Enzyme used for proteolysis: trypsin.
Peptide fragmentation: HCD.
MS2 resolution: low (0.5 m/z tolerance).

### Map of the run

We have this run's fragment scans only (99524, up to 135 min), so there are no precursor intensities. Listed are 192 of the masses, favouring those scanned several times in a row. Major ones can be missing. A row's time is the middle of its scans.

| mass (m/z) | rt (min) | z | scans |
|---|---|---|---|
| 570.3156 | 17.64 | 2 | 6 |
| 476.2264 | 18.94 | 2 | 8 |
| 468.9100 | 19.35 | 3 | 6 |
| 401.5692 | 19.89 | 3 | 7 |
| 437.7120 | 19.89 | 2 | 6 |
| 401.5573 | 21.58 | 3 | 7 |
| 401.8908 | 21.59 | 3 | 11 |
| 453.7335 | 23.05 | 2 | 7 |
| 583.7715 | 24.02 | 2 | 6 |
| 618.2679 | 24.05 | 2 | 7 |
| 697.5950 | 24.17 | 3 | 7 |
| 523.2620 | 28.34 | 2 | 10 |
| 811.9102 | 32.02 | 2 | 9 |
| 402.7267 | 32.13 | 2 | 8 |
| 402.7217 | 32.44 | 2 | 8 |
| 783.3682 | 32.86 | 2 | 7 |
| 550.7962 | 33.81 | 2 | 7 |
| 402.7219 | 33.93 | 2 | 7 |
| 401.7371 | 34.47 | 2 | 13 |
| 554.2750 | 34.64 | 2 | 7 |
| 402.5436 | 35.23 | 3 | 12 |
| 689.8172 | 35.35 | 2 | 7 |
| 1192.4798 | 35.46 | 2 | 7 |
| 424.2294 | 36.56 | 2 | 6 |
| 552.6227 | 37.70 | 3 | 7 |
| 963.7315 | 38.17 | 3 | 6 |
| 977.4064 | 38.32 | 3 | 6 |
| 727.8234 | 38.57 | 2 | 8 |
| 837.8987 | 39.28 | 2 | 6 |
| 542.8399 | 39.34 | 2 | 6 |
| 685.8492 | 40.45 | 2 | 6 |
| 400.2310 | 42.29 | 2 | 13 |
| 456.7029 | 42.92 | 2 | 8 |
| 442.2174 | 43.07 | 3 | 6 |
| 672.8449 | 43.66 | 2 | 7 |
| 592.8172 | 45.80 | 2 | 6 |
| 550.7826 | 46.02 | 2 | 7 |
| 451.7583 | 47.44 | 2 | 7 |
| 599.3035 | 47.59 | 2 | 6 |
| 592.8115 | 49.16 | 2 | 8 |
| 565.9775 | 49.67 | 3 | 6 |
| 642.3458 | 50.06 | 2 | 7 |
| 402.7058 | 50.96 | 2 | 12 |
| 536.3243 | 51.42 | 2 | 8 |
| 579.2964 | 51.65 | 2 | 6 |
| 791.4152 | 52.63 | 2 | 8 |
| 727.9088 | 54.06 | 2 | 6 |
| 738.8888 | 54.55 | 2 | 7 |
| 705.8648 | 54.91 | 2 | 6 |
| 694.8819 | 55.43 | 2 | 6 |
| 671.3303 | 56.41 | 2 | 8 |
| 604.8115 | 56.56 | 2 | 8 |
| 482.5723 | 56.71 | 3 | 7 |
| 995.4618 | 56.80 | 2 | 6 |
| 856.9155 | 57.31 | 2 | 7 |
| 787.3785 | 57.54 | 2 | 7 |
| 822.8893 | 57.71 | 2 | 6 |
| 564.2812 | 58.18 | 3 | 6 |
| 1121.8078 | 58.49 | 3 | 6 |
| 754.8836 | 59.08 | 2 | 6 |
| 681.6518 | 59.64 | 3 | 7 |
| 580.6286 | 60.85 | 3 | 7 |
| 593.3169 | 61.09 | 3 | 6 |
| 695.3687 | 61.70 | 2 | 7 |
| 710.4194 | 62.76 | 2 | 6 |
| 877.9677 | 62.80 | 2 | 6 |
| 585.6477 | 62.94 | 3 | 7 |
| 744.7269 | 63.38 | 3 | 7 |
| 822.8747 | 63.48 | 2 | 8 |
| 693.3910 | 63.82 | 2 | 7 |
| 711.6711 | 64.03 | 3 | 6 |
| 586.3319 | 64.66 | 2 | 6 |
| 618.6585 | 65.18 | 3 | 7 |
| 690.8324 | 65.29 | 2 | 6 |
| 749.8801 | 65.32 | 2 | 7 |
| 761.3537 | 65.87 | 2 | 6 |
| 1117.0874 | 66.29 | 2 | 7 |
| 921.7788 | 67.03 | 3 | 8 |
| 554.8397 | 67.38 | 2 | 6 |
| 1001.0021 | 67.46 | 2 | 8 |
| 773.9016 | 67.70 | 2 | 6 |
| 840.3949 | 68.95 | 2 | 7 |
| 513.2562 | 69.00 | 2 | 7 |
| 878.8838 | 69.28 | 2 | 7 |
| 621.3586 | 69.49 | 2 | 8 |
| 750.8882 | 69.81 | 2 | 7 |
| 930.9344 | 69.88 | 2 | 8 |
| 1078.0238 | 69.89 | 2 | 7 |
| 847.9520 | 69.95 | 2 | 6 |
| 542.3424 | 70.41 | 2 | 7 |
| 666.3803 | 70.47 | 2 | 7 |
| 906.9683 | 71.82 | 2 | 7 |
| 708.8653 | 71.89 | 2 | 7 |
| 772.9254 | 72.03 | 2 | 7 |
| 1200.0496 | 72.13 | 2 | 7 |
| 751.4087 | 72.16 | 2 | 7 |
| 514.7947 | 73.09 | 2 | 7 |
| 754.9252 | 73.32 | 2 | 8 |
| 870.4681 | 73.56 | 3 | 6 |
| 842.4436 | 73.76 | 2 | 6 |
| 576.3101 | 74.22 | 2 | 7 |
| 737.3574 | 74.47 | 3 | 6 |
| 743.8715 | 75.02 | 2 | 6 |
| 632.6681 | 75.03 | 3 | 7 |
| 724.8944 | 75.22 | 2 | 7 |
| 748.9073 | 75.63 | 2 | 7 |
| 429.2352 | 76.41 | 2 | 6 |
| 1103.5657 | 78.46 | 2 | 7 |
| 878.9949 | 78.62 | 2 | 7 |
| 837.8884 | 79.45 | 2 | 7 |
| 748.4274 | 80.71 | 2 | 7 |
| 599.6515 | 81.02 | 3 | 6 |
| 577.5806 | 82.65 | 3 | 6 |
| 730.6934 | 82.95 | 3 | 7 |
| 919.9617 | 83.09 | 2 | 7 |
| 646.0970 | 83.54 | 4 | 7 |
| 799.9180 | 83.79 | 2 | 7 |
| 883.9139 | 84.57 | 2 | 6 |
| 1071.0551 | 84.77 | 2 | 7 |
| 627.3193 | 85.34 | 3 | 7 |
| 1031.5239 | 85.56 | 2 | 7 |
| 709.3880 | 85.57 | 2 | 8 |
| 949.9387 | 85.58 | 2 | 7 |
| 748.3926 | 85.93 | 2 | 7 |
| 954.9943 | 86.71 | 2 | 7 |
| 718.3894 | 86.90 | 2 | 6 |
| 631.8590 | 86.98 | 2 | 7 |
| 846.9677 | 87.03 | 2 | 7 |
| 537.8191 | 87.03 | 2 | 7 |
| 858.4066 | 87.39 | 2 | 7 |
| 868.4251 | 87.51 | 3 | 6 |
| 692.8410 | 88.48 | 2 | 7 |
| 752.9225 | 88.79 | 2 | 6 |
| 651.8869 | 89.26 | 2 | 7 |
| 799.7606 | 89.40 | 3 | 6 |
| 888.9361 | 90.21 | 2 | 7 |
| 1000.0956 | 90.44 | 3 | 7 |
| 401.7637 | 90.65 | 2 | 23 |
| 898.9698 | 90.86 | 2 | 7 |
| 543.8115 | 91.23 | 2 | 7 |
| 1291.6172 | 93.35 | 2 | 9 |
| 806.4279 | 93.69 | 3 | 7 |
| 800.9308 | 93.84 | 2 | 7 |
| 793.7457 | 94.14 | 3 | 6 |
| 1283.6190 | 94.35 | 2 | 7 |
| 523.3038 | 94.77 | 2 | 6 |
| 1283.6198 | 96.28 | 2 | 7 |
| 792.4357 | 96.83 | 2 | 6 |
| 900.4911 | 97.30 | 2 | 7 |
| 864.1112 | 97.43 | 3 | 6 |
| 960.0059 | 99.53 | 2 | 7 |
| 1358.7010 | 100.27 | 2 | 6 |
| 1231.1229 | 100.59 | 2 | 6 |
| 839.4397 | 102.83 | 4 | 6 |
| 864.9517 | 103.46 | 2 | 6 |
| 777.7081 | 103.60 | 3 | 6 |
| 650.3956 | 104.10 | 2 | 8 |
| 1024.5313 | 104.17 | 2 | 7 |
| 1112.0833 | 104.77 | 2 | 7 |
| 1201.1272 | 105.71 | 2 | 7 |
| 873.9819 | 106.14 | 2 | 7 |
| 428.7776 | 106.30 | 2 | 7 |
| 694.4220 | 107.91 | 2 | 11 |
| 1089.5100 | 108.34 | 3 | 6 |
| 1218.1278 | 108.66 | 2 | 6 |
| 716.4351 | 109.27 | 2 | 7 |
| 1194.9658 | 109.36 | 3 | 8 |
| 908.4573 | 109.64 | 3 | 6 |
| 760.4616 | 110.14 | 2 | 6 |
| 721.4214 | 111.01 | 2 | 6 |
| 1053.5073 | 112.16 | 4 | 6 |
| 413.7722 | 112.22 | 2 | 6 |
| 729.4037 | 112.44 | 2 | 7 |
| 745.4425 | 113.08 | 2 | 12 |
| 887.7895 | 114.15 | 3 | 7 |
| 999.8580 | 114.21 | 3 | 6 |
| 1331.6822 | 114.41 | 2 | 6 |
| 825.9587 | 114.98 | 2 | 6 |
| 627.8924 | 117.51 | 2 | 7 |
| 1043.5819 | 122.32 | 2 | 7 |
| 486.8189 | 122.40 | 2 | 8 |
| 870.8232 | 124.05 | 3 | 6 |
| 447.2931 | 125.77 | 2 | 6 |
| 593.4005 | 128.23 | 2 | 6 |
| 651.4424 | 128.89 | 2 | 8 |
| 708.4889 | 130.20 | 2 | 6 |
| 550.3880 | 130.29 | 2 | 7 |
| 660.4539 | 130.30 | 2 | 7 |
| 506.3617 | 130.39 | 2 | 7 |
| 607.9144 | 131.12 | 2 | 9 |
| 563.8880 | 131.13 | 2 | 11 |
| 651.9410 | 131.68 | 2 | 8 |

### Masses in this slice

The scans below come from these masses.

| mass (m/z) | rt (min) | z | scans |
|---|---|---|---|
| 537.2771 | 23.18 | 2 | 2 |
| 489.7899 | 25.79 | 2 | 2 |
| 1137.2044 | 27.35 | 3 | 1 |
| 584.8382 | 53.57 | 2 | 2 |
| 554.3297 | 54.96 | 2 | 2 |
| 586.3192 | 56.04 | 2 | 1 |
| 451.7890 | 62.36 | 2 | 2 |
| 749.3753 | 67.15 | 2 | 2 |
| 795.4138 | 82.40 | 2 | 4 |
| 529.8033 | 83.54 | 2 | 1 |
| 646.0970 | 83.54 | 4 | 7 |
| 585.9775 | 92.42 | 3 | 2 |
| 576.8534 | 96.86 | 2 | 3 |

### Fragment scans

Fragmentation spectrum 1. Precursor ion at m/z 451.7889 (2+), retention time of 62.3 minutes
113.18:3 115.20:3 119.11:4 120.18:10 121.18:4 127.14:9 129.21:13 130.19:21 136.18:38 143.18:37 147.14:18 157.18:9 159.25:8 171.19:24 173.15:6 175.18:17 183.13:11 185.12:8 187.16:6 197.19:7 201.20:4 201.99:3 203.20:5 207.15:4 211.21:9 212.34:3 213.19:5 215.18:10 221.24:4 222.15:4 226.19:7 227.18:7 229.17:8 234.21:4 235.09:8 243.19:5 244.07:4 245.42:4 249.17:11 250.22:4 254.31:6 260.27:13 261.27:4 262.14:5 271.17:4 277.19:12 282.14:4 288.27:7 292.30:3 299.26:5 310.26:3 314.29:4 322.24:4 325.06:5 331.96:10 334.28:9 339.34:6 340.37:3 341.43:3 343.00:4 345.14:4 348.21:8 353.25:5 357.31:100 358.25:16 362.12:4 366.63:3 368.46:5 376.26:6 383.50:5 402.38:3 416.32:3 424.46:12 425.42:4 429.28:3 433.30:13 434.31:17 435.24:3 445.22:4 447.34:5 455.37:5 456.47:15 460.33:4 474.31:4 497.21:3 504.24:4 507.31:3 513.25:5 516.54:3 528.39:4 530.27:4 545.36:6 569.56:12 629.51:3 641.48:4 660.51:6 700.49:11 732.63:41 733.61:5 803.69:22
Interpretation: VAYLVPLK (prob. 99%)
Annotated peaks:
129.21: y1-H2O
130.19: y1-NH3
136.18: imm Y
143.18: a2
147.14: y1
171.19: b2
260.27: y2
334.28: b3
357.31: y3
358.25: y3 iso1
447.34: b4
456.47: y4
528.39: b5-H2O
569.56: y5
732.63: y6
733.61: y6 iso1
803.69: y7

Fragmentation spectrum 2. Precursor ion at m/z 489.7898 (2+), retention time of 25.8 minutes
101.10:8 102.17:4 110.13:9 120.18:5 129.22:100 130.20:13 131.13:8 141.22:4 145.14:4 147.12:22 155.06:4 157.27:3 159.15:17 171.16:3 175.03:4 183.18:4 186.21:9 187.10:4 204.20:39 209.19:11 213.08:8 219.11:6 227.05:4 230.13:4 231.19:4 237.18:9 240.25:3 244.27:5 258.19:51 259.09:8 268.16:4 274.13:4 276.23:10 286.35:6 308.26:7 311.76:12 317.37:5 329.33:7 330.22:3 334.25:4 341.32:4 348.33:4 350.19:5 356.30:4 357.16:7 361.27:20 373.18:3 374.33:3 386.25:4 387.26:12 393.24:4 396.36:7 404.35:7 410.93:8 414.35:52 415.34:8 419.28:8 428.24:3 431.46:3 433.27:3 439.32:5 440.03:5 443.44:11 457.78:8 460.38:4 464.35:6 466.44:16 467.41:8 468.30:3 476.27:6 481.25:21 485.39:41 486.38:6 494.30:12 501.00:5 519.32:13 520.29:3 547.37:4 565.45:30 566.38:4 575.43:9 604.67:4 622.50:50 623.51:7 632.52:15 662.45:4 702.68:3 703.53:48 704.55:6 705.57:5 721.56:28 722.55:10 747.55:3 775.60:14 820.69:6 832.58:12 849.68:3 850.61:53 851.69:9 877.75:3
Interpretation: TGVVHAPIGK (prob. 99%)
Annotated peaks:
110.13: imm H
129.22: y1-H2O
141.22: b2-H2O
147.12: y1
159.15: b2
186.21: y2-H2O
204.20: y2
230.13: a3
240.25: b3-H2O
258.19: b3
311.76: y6^2
317.37: y3
329.33: a4
361.27: y7^2
396.36: y4-H2O
414.35: y4
415.34: y4 iso1
476.27: b5-H2O
485.39: y5
486.38: y5 iso1
494.30: b5
547.37: b6-H2O
565.45: b6
566.38: b6 iso1
622.50: y6
623.51: y6 iso1
662.45: b7
721.56: y7
722.55: y7 iso1
775.60: b8
832.58: b9

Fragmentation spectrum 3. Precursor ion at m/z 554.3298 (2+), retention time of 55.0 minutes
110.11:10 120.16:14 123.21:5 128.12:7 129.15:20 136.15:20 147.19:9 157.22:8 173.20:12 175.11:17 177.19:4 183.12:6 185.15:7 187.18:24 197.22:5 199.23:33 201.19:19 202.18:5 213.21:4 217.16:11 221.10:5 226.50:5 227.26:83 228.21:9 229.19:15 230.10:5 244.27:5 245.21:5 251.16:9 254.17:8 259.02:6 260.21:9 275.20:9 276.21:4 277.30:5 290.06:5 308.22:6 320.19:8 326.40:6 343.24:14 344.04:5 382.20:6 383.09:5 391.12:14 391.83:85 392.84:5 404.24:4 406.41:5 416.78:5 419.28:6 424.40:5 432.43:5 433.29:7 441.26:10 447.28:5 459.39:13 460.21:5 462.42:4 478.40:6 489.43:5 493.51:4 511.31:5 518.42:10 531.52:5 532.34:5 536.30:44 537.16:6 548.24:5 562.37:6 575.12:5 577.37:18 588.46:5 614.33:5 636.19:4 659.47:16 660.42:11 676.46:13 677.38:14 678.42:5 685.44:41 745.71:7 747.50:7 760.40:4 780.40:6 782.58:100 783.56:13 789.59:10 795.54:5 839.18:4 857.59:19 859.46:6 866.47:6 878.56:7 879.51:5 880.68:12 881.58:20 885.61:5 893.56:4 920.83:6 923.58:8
Interpretation: ILVPPEVQGR (prob. 99%)
Annotated peaks:
157.22: y1-H2O
175.11: y1
199.23: a2
227.26: b2
308.22: b3-H2O
326.40: b3
343.24: y3-NH3 or y6^2
391.83: y7^2
441.26: y4-H2O or y8^2
459.39: y4
460.21: y4 iso1
588.46: y5
685.44: y6
782.58: y7
783.56: y7 iso1
881.58: y8

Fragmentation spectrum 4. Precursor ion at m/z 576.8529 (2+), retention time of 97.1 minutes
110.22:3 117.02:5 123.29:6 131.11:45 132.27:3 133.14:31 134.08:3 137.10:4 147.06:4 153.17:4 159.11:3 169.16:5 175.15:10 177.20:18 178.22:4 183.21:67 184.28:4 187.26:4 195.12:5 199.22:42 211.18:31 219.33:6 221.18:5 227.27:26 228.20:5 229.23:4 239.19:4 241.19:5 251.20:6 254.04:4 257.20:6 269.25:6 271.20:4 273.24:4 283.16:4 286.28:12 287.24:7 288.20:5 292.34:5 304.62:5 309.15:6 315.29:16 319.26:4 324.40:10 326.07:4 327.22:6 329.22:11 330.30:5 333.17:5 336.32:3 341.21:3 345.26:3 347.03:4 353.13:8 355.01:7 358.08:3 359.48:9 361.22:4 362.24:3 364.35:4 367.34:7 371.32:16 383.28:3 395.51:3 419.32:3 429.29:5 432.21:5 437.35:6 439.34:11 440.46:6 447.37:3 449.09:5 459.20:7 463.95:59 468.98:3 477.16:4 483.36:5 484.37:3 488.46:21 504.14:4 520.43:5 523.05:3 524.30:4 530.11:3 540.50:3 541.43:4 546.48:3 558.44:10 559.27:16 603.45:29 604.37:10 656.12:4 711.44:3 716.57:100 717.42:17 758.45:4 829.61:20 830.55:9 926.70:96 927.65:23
Interpretation: ILPILDEALR (prob. 99%)
Annotated peaks:
175.15: y1
199.22: a2
227.27: b2
324.40: b3
359.48: y3
463.95: y8^2
488.46: y4
603.45: y5
604.37: y5 iso1
716.57: y6
717.42: y6 iso1
829.61: y7
830.55: y7 iso1
926.70: y8
927.65: y8 iso1

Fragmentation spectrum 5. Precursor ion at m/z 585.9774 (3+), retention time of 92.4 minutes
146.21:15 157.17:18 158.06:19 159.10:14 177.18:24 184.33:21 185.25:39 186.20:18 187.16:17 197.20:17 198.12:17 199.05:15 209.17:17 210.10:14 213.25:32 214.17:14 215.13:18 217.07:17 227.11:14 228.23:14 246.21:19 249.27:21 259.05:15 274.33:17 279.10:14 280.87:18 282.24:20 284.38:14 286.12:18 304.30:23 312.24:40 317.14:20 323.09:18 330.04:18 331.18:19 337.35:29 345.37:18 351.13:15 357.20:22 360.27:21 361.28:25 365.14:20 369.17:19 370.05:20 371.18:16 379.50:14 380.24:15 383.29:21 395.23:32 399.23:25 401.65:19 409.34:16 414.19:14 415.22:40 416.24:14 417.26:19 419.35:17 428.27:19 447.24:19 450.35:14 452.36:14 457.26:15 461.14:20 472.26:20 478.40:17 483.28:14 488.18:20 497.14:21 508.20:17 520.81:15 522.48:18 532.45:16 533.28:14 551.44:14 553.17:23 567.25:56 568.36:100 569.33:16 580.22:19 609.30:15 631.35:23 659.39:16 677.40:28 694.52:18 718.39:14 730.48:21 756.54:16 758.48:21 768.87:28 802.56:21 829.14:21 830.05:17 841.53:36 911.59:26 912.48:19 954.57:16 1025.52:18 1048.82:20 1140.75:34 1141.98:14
Interpretation: VGFVNVDALFAAHPGNK (prob. 90%)
Annotated peaks:
157.17: b2
304.30: b3
312.24: y6^2
415.22: y4
416.24: y4 iso1
567.25: b11^2
580.22: p-H2O^3
677.40: y13^2 or y7-NH3
694.52: y7
802.56: b8
829.14: y16^2
841.53: y8
954.57: y9
1025.52: y10
1140.75: y11

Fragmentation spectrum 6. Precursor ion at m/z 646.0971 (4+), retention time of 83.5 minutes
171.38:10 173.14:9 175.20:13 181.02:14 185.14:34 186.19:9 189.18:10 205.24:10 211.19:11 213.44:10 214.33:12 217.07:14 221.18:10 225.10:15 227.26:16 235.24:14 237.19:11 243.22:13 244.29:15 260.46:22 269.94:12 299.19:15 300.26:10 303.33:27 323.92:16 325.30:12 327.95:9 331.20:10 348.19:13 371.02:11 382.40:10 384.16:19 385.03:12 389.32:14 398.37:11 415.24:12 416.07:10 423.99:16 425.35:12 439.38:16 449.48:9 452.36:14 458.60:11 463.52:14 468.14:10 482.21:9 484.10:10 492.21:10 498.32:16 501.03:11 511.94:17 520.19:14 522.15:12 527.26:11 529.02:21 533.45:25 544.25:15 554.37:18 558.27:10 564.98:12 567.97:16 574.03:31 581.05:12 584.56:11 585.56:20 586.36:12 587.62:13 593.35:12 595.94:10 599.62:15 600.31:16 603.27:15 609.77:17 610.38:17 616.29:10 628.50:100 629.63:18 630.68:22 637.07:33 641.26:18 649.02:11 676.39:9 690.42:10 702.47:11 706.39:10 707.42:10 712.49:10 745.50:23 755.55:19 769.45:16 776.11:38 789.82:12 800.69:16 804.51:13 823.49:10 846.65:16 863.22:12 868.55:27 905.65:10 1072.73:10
Interpretation: KLENLPQIM(+15.99)SHLESVTVLDDKR (prob. 99%)
Annotated peaks:
175.20: y1
214.33: a2
303.33: y2
533.45: y4
628.50: y5-H2O
629.63: y5-H2O iso1
745.50: y6
823.49: b7 or y14^2
846.65: y7
868.55: b15^2

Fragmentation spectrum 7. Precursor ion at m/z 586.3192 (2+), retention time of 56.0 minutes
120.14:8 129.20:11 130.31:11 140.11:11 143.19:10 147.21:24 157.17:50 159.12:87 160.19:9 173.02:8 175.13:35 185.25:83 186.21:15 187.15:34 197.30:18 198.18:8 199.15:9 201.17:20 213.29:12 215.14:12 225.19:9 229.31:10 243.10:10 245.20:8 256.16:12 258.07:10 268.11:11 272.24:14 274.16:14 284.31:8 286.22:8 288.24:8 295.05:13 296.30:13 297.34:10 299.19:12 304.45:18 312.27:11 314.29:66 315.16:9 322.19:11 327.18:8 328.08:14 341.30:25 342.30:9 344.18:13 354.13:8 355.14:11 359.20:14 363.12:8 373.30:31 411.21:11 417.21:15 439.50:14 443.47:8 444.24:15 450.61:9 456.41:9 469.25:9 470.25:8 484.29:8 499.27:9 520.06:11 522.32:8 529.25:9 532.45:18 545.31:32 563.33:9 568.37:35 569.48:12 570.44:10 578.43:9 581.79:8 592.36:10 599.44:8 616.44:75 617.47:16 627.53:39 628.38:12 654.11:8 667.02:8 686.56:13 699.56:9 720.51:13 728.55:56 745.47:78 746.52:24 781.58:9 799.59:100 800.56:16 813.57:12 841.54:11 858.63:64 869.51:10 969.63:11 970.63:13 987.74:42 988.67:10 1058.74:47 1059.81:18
Interpretation: IAEIEAQLER (prob. 99%)
Annotated peaks:
157.17: a2 or y1-H2O
175.13: y1
185.25: b2
304.45: y2
314.29: b3
373.30: y6^2
417.21: y3
545.31: y4
616.44: y5
617.47: y5 iso1
627.53: b6
628.38: b6 iso1
745.47: y6
746.52: y6 iso1
858.63: y7
987.74: y8
988.67: y8 iso1
1058.74: y9
1059.81: y9 iso1

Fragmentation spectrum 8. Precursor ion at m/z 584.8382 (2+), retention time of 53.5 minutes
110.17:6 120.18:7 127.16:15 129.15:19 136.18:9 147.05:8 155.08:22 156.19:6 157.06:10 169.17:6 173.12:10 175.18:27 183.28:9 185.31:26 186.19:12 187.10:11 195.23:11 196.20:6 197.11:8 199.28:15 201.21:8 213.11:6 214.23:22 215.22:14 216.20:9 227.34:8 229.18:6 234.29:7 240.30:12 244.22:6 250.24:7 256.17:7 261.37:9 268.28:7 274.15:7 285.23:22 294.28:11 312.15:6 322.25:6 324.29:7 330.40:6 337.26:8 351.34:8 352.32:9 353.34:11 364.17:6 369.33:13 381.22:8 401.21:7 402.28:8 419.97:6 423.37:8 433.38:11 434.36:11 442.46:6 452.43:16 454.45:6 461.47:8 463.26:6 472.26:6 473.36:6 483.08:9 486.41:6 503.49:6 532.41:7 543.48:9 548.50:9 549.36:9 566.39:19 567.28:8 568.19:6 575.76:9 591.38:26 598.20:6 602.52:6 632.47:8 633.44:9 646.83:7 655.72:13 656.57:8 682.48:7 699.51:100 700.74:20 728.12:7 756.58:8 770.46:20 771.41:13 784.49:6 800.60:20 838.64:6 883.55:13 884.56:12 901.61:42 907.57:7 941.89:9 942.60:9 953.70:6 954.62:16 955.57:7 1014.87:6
Interpretation: GPLTTPVGTGIR (prob. 99%)
Annotated peaks:
127.16: a2
155.08: b2
175.18: y1
240.30: a3
250.24: b3-H2O
268.28: b3
351.34: b4-H2O
369.33: b4
452.43: b5-H2O
486.41: y5-NH3
503.49: y5
549.36: b6-H2O
602.52: y6
682.48: y7-NH3
699.51: y7
800.60: y8
883.55: y9-H2O
901.61: y9

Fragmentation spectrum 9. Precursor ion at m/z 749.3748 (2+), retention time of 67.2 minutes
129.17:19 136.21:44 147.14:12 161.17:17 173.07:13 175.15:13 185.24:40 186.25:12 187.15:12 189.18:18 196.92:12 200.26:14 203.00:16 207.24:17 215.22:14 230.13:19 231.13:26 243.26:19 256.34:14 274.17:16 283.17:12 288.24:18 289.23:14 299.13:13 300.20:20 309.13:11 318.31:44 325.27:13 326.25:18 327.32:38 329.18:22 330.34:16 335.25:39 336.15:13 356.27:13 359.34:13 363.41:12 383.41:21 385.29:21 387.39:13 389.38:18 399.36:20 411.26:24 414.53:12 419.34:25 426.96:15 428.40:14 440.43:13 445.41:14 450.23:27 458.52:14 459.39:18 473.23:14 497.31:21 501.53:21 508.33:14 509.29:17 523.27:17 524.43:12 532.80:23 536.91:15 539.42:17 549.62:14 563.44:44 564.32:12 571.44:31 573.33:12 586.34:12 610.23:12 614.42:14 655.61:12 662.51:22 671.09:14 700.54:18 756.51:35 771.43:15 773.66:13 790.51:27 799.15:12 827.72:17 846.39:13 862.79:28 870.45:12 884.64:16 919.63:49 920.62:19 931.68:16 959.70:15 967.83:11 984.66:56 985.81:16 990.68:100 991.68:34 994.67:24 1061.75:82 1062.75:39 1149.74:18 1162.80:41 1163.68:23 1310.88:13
Interpretation: TSFTAAEQVIDTSK (prob. 99%)
Annotated peaks:
147.14: y1
161.17: a2
189.18: b2
318.31: b3-H2O
335.25: y3
419.34: b4-H2O
450.23: y4
508.33: b5
563.44: y5
564.32: y5 iso1
655.61: y12^2
662.51: y6
790.51: y7
919.63: y8
920.62: y8 iso1
990.68: y9
991.68: y9 iso1
1061.75: y10
1062.75: y10 iso1
1162.80: y11

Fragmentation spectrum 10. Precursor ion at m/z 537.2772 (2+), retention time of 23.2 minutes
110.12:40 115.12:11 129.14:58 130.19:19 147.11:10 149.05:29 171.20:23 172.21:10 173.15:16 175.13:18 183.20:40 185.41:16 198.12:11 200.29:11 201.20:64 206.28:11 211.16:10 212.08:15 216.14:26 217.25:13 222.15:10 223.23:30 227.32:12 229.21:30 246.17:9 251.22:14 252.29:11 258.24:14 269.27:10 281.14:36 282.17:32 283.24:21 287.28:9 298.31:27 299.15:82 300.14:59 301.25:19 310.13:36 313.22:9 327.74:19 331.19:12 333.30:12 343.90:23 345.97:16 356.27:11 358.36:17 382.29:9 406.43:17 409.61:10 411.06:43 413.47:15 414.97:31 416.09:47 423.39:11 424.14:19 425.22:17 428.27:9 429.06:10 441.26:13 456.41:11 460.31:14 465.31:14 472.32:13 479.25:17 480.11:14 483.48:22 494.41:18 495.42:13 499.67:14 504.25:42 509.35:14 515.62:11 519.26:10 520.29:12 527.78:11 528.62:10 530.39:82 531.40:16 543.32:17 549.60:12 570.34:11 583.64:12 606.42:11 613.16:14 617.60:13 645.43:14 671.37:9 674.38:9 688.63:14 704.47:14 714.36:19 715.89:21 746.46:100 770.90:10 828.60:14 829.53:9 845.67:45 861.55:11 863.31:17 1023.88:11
Interpretation: EVVTDPQTGK (prob. 99%)
Annotated peaks:
129.14: y1-H2O
147.11: y1
201.20: a2
211.16: b2-H2O
229.21: b2
310.13: b3-H2O
530.39: y5
531.40: y5 iso1
645.43: y6
746.46: y7
845.67: y8

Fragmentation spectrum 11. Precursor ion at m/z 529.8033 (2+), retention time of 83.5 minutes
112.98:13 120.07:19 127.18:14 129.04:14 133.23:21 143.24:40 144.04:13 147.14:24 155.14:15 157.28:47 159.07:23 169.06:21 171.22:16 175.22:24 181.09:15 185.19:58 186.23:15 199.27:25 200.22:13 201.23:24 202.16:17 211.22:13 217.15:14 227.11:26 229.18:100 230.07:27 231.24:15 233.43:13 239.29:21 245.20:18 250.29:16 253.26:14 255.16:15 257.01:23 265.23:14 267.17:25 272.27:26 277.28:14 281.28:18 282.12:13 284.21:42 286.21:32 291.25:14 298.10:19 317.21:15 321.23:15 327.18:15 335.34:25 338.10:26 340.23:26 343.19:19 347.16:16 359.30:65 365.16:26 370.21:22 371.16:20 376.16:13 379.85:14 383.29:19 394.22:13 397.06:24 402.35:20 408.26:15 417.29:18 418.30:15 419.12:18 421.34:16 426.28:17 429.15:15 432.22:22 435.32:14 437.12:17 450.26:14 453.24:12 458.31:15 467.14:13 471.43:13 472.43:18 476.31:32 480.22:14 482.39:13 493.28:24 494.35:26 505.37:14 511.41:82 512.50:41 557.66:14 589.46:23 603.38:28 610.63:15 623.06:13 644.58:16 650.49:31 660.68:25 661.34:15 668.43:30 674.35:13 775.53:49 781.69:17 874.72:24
Interpretation: ALVDALGFPR (prob. 99%)
Annotated peaks:
120.07: imm F
157.28: a2
175.22: y1
185.19: b2
272.27: y2
284.21: b3
458.31: y4-H2O
476.31: y4
589.46: y5
775.53: y7

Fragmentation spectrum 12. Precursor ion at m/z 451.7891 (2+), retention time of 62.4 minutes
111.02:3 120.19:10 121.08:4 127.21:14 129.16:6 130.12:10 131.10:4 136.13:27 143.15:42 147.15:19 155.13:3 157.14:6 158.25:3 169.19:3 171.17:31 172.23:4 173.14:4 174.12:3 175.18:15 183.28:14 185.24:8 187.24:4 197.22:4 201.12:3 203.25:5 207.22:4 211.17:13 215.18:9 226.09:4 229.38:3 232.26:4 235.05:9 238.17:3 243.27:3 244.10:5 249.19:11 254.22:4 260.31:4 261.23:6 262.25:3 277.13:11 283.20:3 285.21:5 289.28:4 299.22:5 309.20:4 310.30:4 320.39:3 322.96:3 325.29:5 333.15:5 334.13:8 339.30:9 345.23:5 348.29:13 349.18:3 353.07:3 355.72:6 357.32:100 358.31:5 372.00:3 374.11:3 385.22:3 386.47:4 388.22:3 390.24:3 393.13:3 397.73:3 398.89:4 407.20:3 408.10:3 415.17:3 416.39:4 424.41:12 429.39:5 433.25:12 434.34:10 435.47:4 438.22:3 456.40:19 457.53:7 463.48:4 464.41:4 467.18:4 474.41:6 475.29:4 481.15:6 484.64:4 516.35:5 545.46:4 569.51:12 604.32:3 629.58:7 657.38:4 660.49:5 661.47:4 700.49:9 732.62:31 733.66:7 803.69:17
The same precursor as scan 1 and at about the same time. Shared peaks include scan 1's b3, y1, y2, y3, y4, y5, y6 and y7.
Interpretation: VAYLVPLK (prob. 99%)
Annotated peaks:
129.16: y1-H2O
130.12: y1-NH3
136.13: imm Y
143.15: a2
147.15: y1
171.17: b2
243.27: y2-NH3
260.31: y2
334.13: b3
339.30: y3-H2O
357.32: y3
358.31: y3 iso1
429.39: b4-H2O
456.40: y4
457.53: y4 iso1
569.51: y5
732.62: y6
733.66: y6 iso1
803.69: y7

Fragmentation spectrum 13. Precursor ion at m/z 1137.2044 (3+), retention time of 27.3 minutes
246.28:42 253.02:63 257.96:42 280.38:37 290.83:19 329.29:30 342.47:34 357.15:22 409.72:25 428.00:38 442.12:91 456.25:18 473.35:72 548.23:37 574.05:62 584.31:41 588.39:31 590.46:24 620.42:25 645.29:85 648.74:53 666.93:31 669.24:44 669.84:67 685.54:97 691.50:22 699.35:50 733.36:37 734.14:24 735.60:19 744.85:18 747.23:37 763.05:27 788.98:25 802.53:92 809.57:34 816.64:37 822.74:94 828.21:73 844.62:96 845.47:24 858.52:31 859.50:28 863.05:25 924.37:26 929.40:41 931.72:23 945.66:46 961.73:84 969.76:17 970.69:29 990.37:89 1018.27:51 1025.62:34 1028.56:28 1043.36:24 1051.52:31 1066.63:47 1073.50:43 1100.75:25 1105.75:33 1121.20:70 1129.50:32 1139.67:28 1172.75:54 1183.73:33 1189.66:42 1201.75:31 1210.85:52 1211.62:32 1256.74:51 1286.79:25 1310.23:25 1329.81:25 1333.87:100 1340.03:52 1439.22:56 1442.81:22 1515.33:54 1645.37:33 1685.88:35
Interpretation: unidentified

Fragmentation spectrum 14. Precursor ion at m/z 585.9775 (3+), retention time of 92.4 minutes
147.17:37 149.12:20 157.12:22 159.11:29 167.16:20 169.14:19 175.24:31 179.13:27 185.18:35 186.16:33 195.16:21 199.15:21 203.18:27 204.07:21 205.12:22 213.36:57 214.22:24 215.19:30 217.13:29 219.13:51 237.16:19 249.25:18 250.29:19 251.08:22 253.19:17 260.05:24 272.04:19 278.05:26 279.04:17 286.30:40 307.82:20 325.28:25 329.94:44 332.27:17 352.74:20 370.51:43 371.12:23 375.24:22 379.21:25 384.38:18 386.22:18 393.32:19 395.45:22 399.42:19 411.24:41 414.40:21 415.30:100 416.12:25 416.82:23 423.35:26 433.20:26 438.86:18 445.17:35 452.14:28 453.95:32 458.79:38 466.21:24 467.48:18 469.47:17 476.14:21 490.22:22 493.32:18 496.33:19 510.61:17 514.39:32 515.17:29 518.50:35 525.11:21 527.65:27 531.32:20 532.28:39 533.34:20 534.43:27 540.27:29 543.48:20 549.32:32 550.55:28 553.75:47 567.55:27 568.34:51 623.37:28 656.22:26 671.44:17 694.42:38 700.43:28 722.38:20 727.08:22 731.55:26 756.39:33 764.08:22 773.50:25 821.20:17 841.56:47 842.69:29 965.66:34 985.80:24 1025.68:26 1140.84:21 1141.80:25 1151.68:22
The same precursor as scan 5 and at about the same time. Shared peaks include that scan's b2, b11^2, y4, y7, y8 and y10.
Interpretation: VGFVNVDALFAAHPGNK (prob. 90%)
Annotated peaks:
147.17: y1
157.12: b2
415.30: y4
416.12: y4 iso1
532.28: b10^2
567.55: b11^2
623.37: y6
671.44: b13^2
694.42: y7
727.08: y14^2
731.55: b7
841.56: y8
842.69: y8 iso1
1025.68: y10

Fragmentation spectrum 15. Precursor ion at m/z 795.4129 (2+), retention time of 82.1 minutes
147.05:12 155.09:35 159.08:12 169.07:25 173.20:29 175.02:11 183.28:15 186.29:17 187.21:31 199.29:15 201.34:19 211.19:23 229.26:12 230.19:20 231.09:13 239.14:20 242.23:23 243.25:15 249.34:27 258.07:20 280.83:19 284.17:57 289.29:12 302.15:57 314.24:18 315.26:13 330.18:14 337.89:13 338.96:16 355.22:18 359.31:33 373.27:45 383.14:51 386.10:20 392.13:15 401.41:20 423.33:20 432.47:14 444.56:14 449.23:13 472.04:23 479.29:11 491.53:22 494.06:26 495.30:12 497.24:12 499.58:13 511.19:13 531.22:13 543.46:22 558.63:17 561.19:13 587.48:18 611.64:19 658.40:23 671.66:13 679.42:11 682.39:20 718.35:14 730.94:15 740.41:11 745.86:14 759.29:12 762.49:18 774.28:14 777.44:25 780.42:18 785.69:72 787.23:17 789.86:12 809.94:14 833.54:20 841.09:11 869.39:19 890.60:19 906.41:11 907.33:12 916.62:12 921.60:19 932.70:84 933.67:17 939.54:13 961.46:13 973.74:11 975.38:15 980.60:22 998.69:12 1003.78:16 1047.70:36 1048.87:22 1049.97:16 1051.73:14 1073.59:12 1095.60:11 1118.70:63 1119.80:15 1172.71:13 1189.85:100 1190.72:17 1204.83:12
Interpretation: ATEVAADFPTVEALR (prob. 99%)
Annotated peaks:
155.09: b2-H2O
173.20: b2
284.17: b3-H2O
302.15: b3
359.31: y3
373.27: a4
383.14: b4-H2O
401.41: b4
543.46: b6
587.48: y5
658.40: b7
785.69: y7
932.70: y8
933.67: y8 iso1
1047.70: y9
1048.87: y9 iso1
1118.70: y10
1119.80: y10 iso1
1189.85: y11
1190.72: y11 iso1

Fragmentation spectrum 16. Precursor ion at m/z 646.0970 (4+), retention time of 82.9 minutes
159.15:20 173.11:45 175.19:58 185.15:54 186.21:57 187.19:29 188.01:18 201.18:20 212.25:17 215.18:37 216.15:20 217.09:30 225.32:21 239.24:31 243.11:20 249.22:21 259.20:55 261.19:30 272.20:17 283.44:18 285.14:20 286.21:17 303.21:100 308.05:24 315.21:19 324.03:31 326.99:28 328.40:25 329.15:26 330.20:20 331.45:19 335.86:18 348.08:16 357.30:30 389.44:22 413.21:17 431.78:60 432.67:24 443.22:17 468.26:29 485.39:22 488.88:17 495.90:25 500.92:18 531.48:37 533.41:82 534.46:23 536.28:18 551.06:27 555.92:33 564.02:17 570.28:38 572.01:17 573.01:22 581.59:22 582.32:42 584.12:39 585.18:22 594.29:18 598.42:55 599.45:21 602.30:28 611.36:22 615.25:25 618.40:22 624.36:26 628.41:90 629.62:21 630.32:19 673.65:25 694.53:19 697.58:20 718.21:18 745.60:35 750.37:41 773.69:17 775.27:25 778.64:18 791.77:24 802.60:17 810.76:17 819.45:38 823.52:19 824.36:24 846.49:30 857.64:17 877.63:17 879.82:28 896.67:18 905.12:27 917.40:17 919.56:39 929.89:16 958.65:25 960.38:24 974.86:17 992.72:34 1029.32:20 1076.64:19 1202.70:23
The same precursor as scan 6. Recurring here: that scan's y1, y2, y4, y6 and y7.
Interpretation: KLENLPQIM(+15.99)SHLESVTVLDDKR (prob. 99%)
Annotated peaks:
175.19: y1
186.21: b3^2
303.21: y2
468.26: b4-NH3
485.39: b4
533.41: y4
534.46: y4 iso1
598.42: b5
599.45: b5 iso1
745.60: y6
750.37: y13^2
823.52: b7 or y14^2
846.49: y7
992.72: y17^2

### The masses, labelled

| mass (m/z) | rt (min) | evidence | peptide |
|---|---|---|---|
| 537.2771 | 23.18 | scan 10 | EVVTDPQTGK |
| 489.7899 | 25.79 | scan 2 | TGVVHAPIGK |
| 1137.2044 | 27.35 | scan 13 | not assigned |
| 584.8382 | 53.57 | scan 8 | GPLTTPVGTGIR |
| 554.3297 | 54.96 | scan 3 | ILVPPEVQGR |
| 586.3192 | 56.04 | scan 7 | IAEIEAQLER |
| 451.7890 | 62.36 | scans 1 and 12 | VAYLVPLK |
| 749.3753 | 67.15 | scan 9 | TSFTAAEQVIDTSK |
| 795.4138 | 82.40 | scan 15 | ATEVAADFPTVEALR |
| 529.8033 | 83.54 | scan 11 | ALVDALGFPR |
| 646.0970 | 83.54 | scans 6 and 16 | KLENLPQIM(+15.99)SHLESVTVLDDKR |
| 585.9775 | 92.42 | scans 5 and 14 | VGFVNVDALFAAHPGNK |
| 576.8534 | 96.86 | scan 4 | ILPILDEALR |